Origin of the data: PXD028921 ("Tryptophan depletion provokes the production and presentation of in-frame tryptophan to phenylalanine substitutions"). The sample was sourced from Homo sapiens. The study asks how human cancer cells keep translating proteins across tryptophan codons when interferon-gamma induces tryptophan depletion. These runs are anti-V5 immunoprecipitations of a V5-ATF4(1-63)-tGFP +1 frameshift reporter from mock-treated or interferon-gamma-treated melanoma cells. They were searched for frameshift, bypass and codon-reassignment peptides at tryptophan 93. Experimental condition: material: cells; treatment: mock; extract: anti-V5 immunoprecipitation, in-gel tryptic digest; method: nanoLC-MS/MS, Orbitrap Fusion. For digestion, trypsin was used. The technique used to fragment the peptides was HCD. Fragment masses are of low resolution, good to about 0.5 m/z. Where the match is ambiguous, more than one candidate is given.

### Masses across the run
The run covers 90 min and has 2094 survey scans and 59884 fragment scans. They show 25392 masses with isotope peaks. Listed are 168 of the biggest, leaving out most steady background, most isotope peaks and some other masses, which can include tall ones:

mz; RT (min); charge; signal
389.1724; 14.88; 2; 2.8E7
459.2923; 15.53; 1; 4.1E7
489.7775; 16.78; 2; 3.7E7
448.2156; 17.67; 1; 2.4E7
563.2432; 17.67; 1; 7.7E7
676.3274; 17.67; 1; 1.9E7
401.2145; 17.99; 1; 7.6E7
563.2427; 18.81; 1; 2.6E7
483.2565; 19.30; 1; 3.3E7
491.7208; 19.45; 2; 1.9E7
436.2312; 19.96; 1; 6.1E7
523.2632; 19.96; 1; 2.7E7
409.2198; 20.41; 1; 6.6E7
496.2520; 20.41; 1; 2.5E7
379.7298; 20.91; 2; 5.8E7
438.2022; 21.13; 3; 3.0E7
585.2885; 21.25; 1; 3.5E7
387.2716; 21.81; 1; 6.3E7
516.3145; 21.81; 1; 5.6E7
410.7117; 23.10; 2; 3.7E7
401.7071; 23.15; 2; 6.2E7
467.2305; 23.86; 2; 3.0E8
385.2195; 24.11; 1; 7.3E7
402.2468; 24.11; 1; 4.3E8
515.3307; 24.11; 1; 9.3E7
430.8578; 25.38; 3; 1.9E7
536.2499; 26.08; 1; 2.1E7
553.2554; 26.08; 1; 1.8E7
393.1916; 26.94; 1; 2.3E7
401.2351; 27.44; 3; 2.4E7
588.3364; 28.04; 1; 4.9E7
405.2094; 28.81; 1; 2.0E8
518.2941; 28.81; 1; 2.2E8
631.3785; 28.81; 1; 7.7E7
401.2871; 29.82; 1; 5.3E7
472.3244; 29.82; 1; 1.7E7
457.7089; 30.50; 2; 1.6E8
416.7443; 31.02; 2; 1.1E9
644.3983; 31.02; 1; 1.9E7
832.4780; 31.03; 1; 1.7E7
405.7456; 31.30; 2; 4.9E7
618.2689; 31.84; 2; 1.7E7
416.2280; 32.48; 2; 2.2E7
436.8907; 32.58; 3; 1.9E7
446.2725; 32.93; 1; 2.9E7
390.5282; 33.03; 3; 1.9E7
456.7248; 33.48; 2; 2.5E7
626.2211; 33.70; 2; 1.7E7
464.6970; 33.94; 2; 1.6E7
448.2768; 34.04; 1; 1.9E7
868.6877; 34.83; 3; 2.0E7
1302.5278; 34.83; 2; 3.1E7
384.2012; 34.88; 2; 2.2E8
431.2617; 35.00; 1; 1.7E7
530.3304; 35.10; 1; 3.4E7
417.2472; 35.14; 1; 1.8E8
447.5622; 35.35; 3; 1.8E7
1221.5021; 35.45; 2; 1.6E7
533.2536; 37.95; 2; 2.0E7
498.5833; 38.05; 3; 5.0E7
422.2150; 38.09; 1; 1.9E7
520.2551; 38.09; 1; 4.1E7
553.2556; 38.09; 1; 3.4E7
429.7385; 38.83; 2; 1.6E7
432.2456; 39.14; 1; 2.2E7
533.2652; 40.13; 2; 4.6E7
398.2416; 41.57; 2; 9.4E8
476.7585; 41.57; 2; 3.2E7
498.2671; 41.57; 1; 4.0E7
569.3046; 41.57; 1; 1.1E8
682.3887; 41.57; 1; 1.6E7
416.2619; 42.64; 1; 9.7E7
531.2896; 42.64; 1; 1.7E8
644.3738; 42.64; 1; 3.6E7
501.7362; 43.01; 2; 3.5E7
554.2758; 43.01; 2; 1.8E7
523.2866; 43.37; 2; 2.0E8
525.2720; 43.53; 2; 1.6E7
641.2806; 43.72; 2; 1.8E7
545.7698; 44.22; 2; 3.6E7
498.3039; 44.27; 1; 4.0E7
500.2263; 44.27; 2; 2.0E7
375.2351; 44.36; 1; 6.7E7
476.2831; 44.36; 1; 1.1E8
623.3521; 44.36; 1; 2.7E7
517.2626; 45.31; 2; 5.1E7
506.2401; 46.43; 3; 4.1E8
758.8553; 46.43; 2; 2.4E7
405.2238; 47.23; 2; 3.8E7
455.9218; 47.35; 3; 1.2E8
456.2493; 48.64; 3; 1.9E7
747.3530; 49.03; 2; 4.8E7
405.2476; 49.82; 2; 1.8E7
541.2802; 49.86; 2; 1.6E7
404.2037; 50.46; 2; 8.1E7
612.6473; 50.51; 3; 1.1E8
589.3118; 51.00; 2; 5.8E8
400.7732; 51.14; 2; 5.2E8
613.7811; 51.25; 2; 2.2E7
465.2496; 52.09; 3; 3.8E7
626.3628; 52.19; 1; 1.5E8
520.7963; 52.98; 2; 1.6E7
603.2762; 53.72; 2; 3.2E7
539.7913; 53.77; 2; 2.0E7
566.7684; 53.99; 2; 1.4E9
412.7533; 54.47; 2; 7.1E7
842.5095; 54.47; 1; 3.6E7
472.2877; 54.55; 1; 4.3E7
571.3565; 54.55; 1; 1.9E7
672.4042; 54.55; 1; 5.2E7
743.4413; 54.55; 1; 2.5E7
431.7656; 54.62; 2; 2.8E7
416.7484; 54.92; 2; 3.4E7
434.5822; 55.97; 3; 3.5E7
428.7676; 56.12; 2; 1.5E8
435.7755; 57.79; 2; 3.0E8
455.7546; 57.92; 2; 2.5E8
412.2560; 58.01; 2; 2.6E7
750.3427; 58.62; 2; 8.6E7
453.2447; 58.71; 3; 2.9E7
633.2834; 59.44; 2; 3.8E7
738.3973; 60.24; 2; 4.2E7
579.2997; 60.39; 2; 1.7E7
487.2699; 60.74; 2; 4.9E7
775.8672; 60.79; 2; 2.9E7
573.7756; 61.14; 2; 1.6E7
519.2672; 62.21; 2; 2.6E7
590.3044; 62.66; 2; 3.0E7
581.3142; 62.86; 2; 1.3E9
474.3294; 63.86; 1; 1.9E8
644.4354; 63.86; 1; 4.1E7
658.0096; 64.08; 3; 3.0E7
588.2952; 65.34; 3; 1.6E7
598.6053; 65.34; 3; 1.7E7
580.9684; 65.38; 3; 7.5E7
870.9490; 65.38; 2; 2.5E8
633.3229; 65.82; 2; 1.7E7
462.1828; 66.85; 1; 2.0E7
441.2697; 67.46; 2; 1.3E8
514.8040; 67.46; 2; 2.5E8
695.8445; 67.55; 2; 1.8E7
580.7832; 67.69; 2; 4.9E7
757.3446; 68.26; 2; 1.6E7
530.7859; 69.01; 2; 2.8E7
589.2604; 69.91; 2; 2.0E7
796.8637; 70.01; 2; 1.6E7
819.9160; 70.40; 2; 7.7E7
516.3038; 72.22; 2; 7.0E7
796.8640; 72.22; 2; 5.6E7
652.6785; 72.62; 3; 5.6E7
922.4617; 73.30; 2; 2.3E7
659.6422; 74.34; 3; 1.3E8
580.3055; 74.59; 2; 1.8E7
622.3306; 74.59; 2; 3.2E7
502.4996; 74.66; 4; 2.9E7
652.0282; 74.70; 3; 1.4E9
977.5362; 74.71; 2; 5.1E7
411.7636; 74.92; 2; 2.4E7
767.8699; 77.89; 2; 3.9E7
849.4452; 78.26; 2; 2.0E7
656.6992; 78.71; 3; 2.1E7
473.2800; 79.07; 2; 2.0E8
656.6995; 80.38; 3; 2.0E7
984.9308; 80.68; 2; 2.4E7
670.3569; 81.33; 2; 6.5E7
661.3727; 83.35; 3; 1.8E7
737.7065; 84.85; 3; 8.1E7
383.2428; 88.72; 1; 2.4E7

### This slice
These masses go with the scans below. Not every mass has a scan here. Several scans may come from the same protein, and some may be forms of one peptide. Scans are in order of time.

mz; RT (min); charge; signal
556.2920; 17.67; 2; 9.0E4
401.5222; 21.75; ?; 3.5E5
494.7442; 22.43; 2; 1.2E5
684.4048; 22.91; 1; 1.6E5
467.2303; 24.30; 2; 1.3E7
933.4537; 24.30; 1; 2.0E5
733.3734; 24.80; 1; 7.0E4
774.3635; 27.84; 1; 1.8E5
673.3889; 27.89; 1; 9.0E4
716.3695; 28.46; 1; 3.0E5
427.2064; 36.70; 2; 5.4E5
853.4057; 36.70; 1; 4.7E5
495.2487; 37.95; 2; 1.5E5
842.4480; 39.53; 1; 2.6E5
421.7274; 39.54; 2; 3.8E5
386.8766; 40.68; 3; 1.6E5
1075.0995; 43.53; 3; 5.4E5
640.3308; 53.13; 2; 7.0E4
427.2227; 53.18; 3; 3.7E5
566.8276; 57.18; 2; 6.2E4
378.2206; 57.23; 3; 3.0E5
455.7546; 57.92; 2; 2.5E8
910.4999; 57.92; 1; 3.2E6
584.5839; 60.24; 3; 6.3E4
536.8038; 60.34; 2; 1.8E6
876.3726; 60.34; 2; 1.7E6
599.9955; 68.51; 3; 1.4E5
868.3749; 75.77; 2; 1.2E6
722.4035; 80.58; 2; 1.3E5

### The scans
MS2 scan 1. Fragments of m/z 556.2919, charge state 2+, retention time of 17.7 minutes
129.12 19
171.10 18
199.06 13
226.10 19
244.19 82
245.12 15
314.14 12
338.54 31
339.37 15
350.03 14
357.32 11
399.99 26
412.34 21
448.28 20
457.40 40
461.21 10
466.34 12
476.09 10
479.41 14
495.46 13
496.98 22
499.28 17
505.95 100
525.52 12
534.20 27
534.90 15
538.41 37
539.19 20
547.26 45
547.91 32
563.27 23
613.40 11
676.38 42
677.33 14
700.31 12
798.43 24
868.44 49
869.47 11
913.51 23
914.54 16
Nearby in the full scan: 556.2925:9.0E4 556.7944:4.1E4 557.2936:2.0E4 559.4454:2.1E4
Ions assigned: 244.19: y2; 412.34: y4; 499.28: y5; 798.43: y8; 399.99: y8++; 913.51: y9; 457.40: y9++; 505.95: y10++; 199.06: b2; 314.14: b3; 613.40: b6; 700.31: b7; 868.44: b9; 129.12: y1-H2O; 226.10: y2-H2O; 171.10: a2; 547.26: prec-H2O++; 869.47: b9 isotope; 914.54: y9 isotope
Shortlist: {"TPDGNKSPAPK": "firm, 99%"}
From: Caldesmon (CALD1, Q05682)

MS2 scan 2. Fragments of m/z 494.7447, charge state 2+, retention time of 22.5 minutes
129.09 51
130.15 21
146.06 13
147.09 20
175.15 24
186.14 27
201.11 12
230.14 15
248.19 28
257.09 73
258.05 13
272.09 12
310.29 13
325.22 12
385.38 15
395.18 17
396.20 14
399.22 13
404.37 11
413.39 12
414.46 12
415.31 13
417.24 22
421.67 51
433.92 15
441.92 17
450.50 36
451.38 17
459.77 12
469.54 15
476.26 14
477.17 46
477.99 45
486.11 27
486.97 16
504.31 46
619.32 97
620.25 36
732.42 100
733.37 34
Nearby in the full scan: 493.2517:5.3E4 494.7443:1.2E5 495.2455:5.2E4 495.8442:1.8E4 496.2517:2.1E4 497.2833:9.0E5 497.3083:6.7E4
Ions assigned: 175.15: y1; 417.24: y3; 504.31: y4; 619.32: y5; 310.29: y5++; 732.42: y6; 129.09: b2; 257.09: b3; 399.22: y3-H2O; 620.25: y5 isotope; 733.37: y6 isotope
Shortlist: {"AGQLDSNQR": "firm, 99%"}
From: Neuron navigator 1 (NAV1, Q8NEY1)

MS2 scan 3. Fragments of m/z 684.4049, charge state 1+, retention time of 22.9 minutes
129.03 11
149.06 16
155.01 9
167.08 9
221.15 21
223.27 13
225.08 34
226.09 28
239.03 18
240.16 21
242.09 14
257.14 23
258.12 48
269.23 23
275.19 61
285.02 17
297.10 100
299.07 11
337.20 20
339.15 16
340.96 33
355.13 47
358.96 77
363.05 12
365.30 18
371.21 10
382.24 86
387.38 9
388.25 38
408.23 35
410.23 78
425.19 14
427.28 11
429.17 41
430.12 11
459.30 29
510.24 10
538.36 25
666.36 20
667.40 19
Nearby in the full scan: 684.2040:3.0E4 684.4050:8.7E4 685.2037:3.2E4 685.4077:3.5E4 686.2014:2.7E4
Ions assigned: 275.19: y2; 388.25: y3; 459.30: y4; 155.01: b2; 297.10: b4; 410.23: b5; 538.36: b6; 129.03: y1-H2O; 257.14: y2-H2O; 258.12: y2-NH3; 371.21: y3-NH3; 269.23: a4; 382.24: a5; 510.24: a6; 666.36: prec-H2O
Shortlist: {"GPAAIQK": "firm, 99%"}
From: Keratin, type I cytoskeletal 9 (KRT9, P35527) (or a close relative), a common contaminant

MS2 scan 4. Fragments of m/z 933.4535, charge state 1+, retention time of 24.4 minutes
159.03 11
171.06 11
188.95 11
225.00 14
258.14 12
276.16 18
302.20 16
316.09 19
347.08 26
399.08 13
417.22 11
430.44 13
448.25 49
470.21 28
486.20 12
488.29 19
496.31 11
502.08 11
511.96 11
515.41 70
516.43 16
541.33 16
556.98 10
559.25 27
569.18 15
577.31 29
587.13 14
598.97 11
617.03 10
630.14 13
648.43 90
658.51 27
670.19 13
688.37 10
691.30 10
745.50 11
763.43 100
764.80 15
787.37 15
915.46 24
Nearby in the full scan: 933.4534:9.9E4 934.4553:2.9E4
Ions assigned: 276.16: y2; 347.08: y3; 448.25: y4; 577.31: y5; 648.43: y6; 763.43: y7; 171.06: b2; 486.20: b5; 587.13: b6; 658.51: b7; 787.37: b8; 569.18: b6-H2O; 258.14: a3 or y2-H2O; 559.25: a6 or y5-H2O; 915.46: prec-H2O
Shortlist: {"AVDAETAEK": "firm, 99%"}
From: Immunoglobulin G-binding protein G (spg, P06654, Streptococcus sp.), a common contaminant

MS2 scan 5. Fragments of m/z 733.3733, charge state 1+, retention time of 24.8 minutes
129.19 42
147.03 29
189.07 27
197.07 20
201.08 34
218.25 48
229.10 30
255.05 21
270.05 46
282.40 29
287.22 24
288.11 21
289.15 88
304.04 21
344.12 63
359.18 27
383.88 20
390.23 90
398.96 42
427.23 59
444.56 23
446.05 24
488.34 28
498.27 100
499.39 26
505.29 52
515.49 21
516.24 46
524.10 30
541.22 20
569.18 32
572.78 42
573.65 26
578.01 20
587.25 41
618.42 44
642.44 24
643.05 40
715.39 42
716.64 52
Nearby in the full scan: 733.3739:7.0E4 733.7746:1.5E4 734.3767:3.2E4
Ions assigned: 147.03: y1; 218.25: y2; 289.15: y3; 390.23: y4; 505.29: y5; 618.42: y6; 229.10: b2; 344.12: b3; 516.24: b5; 587.25: b6; 129.19: y1-H2O; 201.08: y2-NH3; 427.23: b4-H2O; 498.27: b5-H2O; 569.18: b6-H2O; 715.39: prec-H2O; 499.39: b5-H2O isotope
Shortlist: {"DIDTAAK": "firm, 99%"}
From: ATP synthase F(0) complex subunit C1, mitochondrial (ATP5MC1, P05496) (or a close relative)

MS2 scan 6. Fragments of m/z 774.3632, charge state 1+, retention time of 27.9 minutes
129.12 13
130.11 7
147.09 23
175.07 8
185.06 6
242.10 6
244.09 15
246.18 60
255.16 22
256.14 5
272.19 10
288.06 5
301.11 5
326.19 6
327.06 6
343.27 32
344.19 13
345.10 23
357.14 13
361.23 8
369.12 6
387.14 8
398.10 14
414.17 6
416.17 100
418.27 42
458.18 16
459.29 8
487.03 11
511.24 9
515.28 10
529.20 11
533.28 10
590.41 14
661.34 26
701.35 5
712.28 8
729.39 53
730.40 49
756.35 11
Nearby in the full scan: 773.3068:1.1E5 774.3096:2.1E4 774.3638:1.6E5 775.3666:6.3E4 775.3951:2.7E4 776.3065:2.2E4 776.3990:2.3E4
Ions assigned: 147.09: y1; 246.18: y2; 361.23: y3; 418.27: y4; 533.28: y5; 590.41: y6; 661.34: y7; 357.14: b4; 414.17: b5; 529.20: b6; 129.12: y1-H2O; 515.28: y5-H2O; 511.24: b6-H2O; 756.35: prec-H2O
Shortlist: {"[Acetyl]-AAGDGDVK": "firm, 99%"}
From: Membrane-associated progesterone receptor component 2 (PGRMC2, O15173)

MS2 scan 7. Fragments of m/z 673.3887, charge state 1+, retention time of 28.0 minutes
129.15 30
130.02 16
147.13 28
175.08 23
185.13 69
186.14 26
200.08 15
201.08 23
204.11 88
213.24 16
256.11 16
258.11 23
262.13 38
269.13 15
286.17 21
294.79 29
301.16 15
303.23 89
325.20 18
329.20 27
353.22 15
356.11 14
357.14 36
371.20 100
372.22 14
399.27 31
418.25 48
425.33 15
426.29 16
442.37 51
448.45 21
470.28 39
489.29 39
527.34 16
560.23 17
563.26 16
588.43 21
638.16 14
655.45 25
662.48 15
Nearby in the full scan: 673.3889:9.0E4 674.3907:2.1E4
Ions assigned: 147.13: y1; 204.11: y2; 303.23: y3; 418.25: y4; 489.29: y5; 560.23: y6; 185.13: b2; 256.11: b3; 371.20: b4; 470.28: b5; 527.34: b6; 129.15: y1-H2O; 286.17: y3-NH3; 353.22: b4-H2O; 442.37: a5; 655.45: prec-H2O; 372.22: b4 isotope
Shortlist: {"LAADVGK": "firm, 99%"}
From: ADP/ATP translocase 2 (SLC25A5, P05141) (or a close relative)

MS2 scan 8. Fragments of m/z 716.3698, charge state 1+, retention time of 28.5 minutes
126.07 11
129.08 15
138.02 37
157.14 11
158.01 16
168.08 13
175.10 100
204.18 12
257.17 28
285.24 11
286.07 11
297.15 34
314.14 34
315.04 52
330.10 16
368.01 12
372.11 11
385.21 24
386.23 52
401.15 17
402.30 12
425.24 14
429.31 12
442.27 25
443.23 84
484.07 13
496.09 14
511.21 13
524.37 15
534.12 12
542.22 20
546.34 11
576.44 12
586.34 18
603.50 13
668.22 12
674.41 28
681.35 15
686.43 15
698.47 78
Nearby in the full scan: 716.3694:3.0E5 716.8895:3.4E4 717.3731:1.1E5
Ions assigned: 175.10: y1; 546.34: y6; 315.04: b4; 386.23: b5; 443.23: b6; 542.22: b7; 157.14: y1-H2O; 257.17: y2-NH3; 314.14: y3-NH3; 385.21: y4-NH3; 442.27: y5-NH3; 586.34: y7-NH3; 297.15: b4-H2O; 425.24: b6-H2O; 698.47: prec-H2O
Shortlist: {"[Acetyl]-AGSGAGVR": "firm, 99%"}
From: DNA-dependent protein kinase catalytic subunit (PRKDC, P78527)

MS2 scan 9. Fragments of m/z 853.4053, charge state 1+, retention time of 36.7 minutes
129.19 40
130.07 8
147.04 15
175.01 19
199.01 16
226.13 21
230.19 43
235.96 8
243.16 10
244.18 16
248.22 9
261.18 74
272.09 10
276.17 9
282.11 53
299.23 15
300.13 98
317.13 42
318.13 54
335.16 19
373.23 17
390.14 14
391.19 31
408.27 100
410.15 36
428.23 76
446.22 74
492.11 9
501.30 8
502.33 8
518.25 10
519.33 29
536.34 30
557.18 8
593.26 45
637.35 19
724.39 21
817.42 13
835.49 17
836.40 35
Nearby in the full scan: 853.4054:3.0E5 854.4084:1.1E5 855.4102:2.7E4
Ions assigned: 147.04: y1; 261.18: y2; 408.27: y3; 536.34: y4; 637.35: y5; 724.39: y6; 318.13: b3; 446.22: b4; 593.26: b5; 129.19: y1-H2O; 243.16: y2-H2O; 244.18: y2-NH3; 390.14: y3-H2O; 391.19: y3-NH3; 519.33: y4-NH3; 300.13: b3-H2O; 428.23: b4-H2O; 835.49: prec-H2O; 836.40: prec-NH3
Shortlist: {"[Acetyl]-SSTQFNK": "firm, 99%"}
From: Calponin-2 (CNN2, Q99439)

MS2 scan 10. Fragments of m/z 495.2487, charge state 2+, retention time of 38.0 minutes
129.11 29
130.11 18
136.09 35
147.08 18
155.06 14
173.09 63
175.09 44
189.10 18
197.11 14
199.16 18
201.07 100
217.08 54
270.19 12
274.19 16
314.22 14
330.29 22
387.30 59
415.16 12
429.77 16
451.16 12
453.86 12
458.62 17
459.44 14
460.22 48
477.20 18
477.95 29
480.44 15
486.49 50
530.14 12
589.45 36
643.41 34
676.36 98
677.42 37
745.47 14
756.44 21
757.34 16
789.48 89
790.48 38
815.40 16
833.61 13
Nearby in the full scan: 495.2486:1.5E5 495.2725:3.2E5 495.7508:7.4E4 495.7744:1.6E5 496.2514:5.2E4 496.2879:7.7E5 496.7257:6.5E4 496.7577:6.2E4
Ions assigned: 175.09: y1; 274.19: y2; 460.22: y4; 589.45: y5; 676.36: y6; 789.48: y7; 201.07: b2; 314.22: b3; 530.14: b5; 815.40: b8; 173.09: a2; 486.49: prec-H2O++; 677.42: y6 isotope; 790.48: y7 isotope
Shortlist: {"AELSEGQ[Deamidated]VR": "good, 95%"}
From: a variant or close relative of Tropomyosin alpha-1 chain (TPM1, P09493)

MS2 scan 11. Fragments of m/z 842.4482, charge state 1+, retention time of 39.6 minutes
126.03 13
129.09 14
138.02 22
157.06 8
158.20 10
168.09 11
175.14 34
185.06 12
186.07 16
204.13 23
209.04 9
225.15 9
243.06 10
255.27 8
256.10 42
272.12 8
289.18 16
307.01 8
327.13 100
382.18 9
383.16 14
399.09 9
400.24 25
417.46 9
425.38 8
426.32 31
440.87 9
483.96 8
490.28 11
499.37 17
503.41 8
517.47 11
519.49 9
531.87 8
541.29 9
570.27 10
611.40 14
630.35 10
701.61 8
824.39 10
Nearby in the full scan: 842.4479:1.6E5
Ions assigned: 175.14: y1; 289.18: y3; 185.06: b2; 256.10: b3; 327.13: b4; 426.32: b5; 611.40: b7; 272.12: y3-NH3; 400.24: y4-NH3; 570.27: y6-NH3; 157.06: y1-H2O or a2; 824.39: prec-H2O
Shortlist: {"[Acetyl]-AAAAVQGGR": "firm, 99%"}
From: Signal peptidase complex subunit 2 (SPCS2, Q15005)

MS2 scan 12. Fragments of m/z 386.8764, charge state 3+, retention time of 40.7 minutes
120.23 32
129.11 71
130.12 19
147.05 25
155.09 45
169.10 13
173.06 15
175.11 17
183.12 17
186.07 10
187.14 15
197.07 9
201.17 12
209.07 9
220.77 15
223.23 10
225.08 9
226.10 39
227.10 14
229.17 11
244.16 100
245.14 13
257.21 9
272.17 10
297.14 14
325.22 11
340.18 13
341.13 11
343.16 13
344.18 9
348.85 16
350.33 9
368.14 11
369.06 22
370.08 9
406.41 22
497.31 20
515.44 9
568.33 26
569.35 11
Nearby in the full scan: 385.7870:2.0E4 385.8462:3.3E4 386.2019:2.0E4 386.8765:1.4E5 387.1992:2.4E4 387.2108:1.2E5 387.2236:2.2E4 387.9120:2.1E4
Ions assigned: 147.05: y1; 244.16: y2; 343.16: y3; 220.77: y4++; 497.31: y5; 568.33: y6; 348.85: y7++; 406.41: y8++; 515.44: y10++; 201.17: b2; 129.11: y1-H2O; 226.10: y2-H2O; 325.22: y3-H2O; 173.06: a2; 120.23: imm F; 569.35: y6 isotope
Shortlist: {"EAFDKAGPVPK": "firm, 99%"}
From: Actin maturation protease (ACTMAP, Q5BKX5)

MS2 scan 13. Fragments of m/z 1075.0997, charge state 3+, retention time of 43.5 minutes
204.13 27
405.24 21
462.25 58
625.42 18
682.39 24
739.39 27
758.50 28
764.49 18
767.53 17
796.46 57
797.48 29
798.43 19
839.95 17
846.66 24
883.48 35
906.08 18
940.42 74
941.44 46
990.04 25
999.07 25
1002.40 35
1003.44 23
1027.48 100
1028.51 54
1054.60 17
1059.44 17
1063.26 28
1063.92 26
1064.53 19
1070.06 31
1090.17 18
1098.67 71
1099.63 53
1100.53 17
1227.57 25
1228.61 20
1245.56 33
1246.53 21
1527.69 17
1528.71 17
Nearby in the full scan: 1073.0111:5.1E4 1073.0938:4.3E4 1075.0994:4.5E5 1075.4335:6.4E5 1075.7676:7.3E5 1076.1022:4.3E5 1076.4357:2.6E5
Ions assigned: 204.13: y2; 405.24: y5; 462.25: y6; 625.42: y7; 682.39: y8; 739.39: y9; 796.46: y10; 883.48: y11; 940.42: y12; 1027.48: y13; 1098.67: y14; 1227.57: y15; 1527.69: y19; 764.49: y19++; 1002.40: b13; 1059.44: b14; 1245.56: b16; 767.53: b20++; 906.08: b23++; 999.07: b25++; 1063.26: b26++; 758.50: b20-H2O++; 839.95: b21-H2O++; 1090.17: b27-H2O++; 990.04: y24++ or b25-H2O++; 1054.60: y25++ or b26-H2O++; 797.48: y10 isotope; 941.44: y12 isotope; 1003.44: b13 isotope; 1028.51: y13 isotope; 1099.63: y14 isotope; 1228.61: y15 isotope; 1246.53: b16 isotope; 1528.71: y19 isotope
Shortlist: {"GGSGGSHGGGSGFGGESGGSYGGGEEASGSGGGYGGGSGK": "firm, 99%"}
From: Keratin, type I cytoskeletal 9 (KRT9, P35527) (or a close relative), a common contaminant

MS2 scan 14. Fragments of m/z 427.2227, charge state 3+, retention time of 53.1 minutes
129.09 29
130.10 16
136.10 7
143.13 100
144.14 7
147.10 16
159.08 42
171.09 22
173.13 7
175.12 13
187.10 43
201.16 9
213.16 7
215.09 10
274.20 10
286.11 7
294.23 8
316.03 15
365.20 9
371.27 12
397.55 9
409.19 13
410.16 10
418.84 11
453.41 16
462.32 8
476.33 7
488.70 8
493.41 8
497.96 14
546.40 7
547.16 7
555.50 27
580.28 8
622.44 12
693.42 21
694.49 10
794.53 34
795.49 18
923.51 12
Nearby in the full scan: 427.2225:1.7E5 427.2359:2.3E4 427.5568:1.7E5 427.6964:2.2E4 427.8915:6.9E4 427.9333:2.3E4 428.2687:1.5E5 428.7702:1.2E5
Against scan 4, this peptide measures about 346.20 Da heavier. Shared peaks include that scan's b2. Shifted by that mass: that scan's y2 to 622.44 (y5 here), y3 to 693.42 (y6 here), y4 to 794.53 (y7 here), y5 to 923.51 (y8 here).
Ions assigned: 147.10: y1; 294.23: y2; 365.20: y3; 493.41: y4; 622.44: y5; 693.42: y6; 794.53: y7; 923.51: y8; 462.32: y8++; 497.96: y9++; 555.50: y10++; 171.09: b2; 286.11: b3; 129.09: y1-H2O; 476.33: y4-NH3; 453.41: y8-H2O++; 546.40: y10-H2O++; 143.13: a2; 694.49: y6 isotope; 795.49: y7 isotope
Shortlist: {"AVDAETAEKAFK": "firm, 99%"}
From: Immunoglobulin G-binding protein G (spg, P06654, Streptococcus sp.), a common contaminant

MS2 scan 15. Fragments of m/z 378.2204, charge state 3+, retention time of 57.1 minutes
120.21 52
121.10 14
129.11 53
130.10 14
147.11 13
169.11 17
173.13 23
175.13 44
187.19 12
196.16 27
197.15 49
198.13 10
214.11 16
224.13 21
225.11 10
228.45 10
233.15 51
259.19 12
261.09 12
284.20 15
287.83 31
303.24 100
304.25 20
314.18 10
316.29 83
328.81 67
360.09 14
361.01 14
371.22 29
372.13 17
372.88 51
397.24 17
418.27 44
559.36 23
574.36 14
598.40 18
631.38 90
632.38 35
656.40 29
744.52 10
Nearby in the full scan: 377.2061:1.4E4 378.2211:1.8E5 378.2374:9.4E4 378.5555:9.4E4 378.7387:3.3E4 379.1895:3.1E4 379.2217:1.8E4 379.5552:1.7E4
Ions assigned: 175.13: y1; 303.24: y2; 418.27: y3; 259.19: y4++; 574.36: y5; 287.83: y5++; 631.38: y6; 316.29: y6++; 744.52: y7; 372.88: y7++; 559.36: b5; 224.13: b2-H2O; 371.22: b3-H2O; 598.40: b6-H2O; 214.11: a2; 120.21: imm F; 632.38: y6 isotope
Shortlist: {"QIFLGGVDKR": "firm, 99%"}
From: ADP/ATP translocase 2 (SLC25A5, P05141)

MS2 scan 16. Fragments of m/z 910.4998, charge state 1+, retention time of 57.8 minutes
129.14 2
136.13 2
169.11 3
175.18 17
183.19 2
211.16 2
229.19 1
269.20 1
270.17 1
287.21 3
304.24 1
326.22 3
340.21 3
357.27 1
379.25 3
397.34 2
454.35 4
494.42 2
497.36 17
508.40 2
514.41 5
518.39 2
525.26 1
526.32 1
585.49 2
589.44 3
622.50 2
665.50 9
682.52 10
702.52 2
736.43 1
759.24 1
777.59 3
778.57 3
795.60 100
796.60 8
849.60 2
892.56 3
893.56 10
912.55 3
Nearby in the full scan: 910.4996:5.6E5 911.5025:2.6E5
Ions assigned: 175.18: y1; 514.41: y4; 682.52: y6; 795.60: y7; 397.34: b4; 497.36: y4-NH3; 665.50: y6-NH3; 379.25: b4-H2O; 589.44: b6-H2O; 892.56: prec-H2O; 893.56: prec-NH3; 796.60: y7 isotope
Shortlist: {"DLPAPIER": "firm, 99%"}

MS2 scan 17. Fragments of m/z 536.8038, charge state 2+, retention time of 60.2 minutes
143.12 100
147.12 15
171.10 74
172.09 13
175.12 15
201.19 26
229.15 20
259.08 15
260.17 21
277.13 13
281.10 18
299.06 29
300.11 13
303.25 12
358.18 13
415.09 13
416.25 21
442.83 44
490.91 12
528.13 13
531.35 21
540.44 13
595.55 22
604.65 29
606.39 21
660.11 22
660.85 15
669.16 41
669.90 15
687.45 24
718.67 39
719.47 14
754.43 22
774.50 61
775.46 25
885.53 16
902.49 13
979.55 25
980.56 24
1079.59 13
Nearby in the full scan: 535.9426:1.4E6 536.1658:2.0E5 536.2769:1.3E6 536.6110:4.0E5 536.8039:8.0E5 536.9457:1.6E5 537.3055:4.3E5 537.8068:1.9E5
Ions assigned: 147.12: y1; 303.25: y3; 416.25: y4; 531.35: y5; 687.45: y7; 774.50: y8; 902.49: y9; 171.10: b2; 299.06: b3; 229.15: y2-NH3; 442.83: y9-H2O++; 281.10: b3-H2O; 143.12: a2; 358.18: a4; 528.13: prec-H2O++; 775.46: y8 isotope
Shortlist: {"GLQSGVDIGVK": "firm, 99%"}
From: Calponin-2 (CNN2, Q99439)

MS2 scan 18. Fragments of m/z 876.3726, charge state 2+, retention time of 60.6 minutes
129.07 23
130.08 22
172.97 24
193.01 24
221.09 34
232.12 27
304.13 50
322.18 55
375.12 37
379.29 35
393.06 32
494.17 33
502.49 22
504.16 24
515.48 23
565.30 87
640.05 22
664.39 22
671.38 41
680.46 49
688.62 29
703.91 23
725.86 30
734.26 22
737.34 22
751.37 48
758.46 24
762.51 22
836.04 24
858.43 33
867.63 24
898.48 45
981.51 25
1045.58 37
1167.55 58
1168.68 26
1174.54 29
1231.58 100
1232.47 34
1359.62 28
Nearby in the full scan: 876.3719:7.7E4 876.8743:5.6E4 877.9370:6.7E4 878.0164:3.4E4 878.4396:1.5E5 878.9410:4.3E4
Ions assigned: 232.12: y2; 379.29: y3; 494.17: y4; 565.30: y5; 664.39: y6; 751.37: y7; 898.48: y8; 1045.58: y9; 1174.54: y10; 1231.58: y11; 1359.62: y12; 680.46: y12++; 221.09: b2; 322.18: b3; 393.06: b4; 304.13: b3-H2O; 375.12: b4-H2O; 504.16: b5-NH3; 193.01: a2; 867.63: prec-H2O++; 1232.47: y11 isotope
Shortlist: {"GYTAQGEM[Oxidation]FSVADM[Oxidation]GR": "firm, 99%"}
From: Actin maturation protease (ACTMAP, Q5BKX5)

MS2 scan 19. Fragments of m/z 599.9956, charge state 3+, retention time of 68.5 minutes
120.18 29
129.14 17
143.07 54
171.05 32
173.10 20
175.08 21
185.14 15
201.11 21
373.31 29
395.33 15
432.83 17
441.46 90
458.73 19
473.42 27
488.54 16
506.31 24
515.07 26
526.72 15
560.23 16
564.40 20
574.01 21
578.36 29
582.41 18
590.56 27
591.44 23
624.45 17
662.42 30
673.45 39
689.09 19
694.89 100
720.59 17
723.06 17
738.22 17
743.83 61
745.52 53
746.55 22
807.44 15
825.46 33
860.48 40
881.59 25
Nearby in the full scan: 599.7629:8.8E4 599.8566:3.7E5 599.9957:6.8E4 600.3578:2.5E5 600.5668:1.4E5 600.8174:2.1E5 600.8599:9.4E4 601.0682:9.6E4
Ions assigned: 745.52: y7; 373.31: y7++; 860.48: y8; 564.40: b6; 825.46: b9; 129.14: y1-H2O; 807.44: b9-H2O; 746.55: y7 isotope
Shortlist: {"GGPRPVSSSIDPSLLSTK": "good, 90%"}
From: Neuron navigator 1 (NAV1, Q8NEY1)

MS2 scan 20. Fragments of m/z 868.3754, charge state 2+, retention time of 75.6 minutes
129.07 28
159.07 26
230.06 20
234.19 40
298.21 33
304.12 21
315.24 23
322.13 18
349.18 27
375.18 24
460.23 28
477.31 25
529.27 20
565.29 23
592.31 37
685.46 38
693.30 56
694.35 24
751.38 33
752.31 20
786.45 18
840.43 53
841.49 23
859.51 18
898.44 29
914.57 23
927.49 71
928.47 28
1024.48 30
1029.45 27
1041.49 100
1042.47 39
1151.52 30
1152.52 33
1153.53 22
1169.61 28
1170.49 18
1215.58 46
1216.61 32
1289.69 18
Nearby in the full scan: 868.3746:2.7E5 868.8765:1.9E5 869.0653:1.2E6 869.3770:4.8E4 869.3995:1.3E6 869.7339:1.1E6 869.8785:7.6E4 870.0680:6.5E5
Relative to scan 18, this peptide measures about 15.99 Da lighter. The peaks in common include that scan's b3, y5, y7 and y8. Shifted by that mass: that scan's y9 to 1029.45, y11 to 1215.58.
Ions assigned: 565.29: y5; 751.38: y7; 898.44: y8; 1029.45: y9; 1215.58: y11; 322.13: b3; 477.31: y4-NH3; 304.12: b3-H2O; 375.18: b4-H2O; 859.51: prec-H2O++; 752.31: y7 isotope; 1216.61: y11 isotope
Shortlist: {"GYTAQGEMFSVADM[Oxidation]GR": "good, 90%"}
From: Actin maturation protease (ACTMAP, Q5BKX5)

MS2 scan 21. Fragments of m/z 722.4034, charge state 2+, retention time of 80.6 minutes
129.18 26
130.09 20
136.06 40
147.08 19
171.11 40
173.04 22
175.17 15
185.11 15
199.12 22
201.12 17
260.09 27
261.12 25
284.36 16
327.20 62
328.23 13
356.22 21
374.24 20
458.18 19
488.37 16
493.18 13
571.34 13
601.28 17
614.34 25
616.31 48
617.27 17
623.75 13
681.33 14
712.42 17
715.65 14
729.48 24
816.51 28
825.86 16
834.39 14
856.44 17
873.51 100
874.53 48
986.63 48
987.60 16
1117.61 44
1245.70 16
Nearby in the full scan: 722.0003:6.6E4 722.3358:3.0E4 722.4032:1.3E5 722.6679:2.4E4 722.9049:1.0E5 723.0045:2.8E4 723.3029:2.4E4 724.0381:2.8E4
Ions assigned: 147.08: y1; 261.12: y2; 374.24: y3; 616.31: y6; 729.48: y7; 816.51: y8; 873.51: y9; 986.63: y10; 1117.61: y11; 1245.70: y12; 199.12: b2; 327.20: b3; 458.18: b4; 571.34: b5; 129.18: y1-H2O; 356.22: y3-H2O; 712.42: y7-NH3; 856.44: y9-NH3; 614.34: y12-H2O++; 171.11: a2; 617.27: y6 isotope; 874.53: y9 isotope; 987.60: y10 isotope
Shortlist: {"VVQMLGSLGGQINK": "firm, 99%"}
From: DNA-dependent protein kinase catalytic subunit (PRKDC, P78527)

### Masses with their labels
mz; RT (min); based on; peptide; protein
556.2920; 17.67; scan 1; TPDGNKSPAPK; CALD1
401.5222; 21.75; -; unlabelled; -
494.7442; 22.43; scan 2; AGQLDSNQR; NAV1
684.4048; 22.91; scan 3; GPAAIQK; KRT9 (or a close relative), a contaminant
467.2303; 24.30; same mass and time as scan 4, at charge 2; AVDAETAEK; spg of Streptococcus sp., a contaminant
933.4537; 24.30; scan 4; AVDAETAEK; spg of Streptococcus sp., a contaminant
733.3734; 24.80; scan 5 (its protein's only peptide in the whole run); DIDTAAK; ATP5MC1 (or a close relative) (rests on one peptide)
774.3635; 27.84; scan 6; [Acetyl]-AAGDGDVK; PGRMC2
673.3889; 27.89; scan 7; LAADVGK; SLC25A5 (or a close relative)
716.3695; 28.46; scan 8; [Acetyl]-AGSGAGVR; PRKDC
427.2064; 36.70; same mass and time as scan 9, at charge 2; [Acetyl]-SSTQFNK; CNN2
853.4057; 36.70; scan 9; [Acetyl]-SSTQFNK; CNN2
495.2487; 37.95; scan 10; AELSEGQ[Deamidated]VR; a variant or close relative of TPM1
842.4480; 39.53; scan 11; [Acetyl]-AAAAVQGGR; SPCS2
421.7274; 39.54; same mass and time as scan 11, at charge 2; [Acetyl]-AAAAVQGGR; SPCS2
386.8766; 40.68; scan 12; EAFDKAGPVPK; ACTMAP
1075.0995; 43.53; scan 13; GGSGGSHGGGSGFGGESGGSYGGGEEASGSGGGYGGGSGK; KRT9 (or a close relative), a contaminant
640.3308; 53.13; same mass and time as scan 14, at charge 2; AVDAETAEKAFK; spg of Streptococcus sp., a contaminant
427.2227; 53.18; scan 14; AVDAETAEKAFK; spg of Streptococcus sp., a contaminant
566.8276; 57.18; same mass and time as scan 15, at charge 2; QIFLGGVDKR; SLC25A5
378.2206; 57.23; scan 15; QIFLGGVDKR; SLC25A5
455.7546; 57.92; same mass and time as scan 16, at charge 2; DLPAPIER; -
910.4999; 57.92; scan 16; DLPAPIER; -
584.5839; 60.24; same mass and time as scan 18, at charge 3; GYTAQGEM[Oxidation]FSVADM[Oxidation]GR; ACTMAP
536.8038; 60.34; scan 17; GLQSGVDIGVK; CNN2
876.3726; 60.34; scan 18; GYTAQGEM[Oxidation]FSVADM[Oxidation]GR; ACTMAP
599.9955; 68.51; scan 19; GGPRPVSSSIDPSLLSTK; NAV1
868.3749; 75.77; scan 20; GYTAQGEMFSVADM[Oxidation]GR; ACTMAP
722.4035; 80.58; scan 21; VVQMLGSLGGQINK; PRKDC

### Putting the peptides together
- Scans 2 and 19: 2 peptides of Neuron navigator 1 (NAV1, Q8NEY1). These scans cover residues 689-706 and 930-938 of its 1877 residues.
- Scans 3 and 13: 2 peptides of Keratin, type I cytoskeletal 9 (KRT9, P35527), a common contaminant. These scans cover residues 193-199 and 580-619 of its 623 residues.
- Scans 4 and 14: 2 peptides of Immunoglobulin G-binding protein G (spg, P06654, Streptococcus sp.), a common contaminant. These scans cover residues 316-327 of its 448 residues.
- Scans 7 and 15: 2 peptides of ADP/ATP translocase 2 (SLC25A5, P05141). These scans cover residues 97-106 and 141-147 of its 298 residues. 1 of the peptides could also come from a close relative.
- Scans 8 and 21: 2 peptides of DNA-dependent protein kinase catalytic subunit (PRKDC, P78527). These scans cover residues 2-9 and 855-868 of its 4128 residues.
- Scans 9 and 17: 2 peptides of Calponin-2 (CNN2, Q99439). These scans cover residues 2-8 and 135-145 of its 309 residues.
- Scans 12, 18 and 20: 2 peptides of Actin maturation protease (ACTMAP, Q5BKX5). These scans cover residues 83-93 and 163-178 of its 351 residues.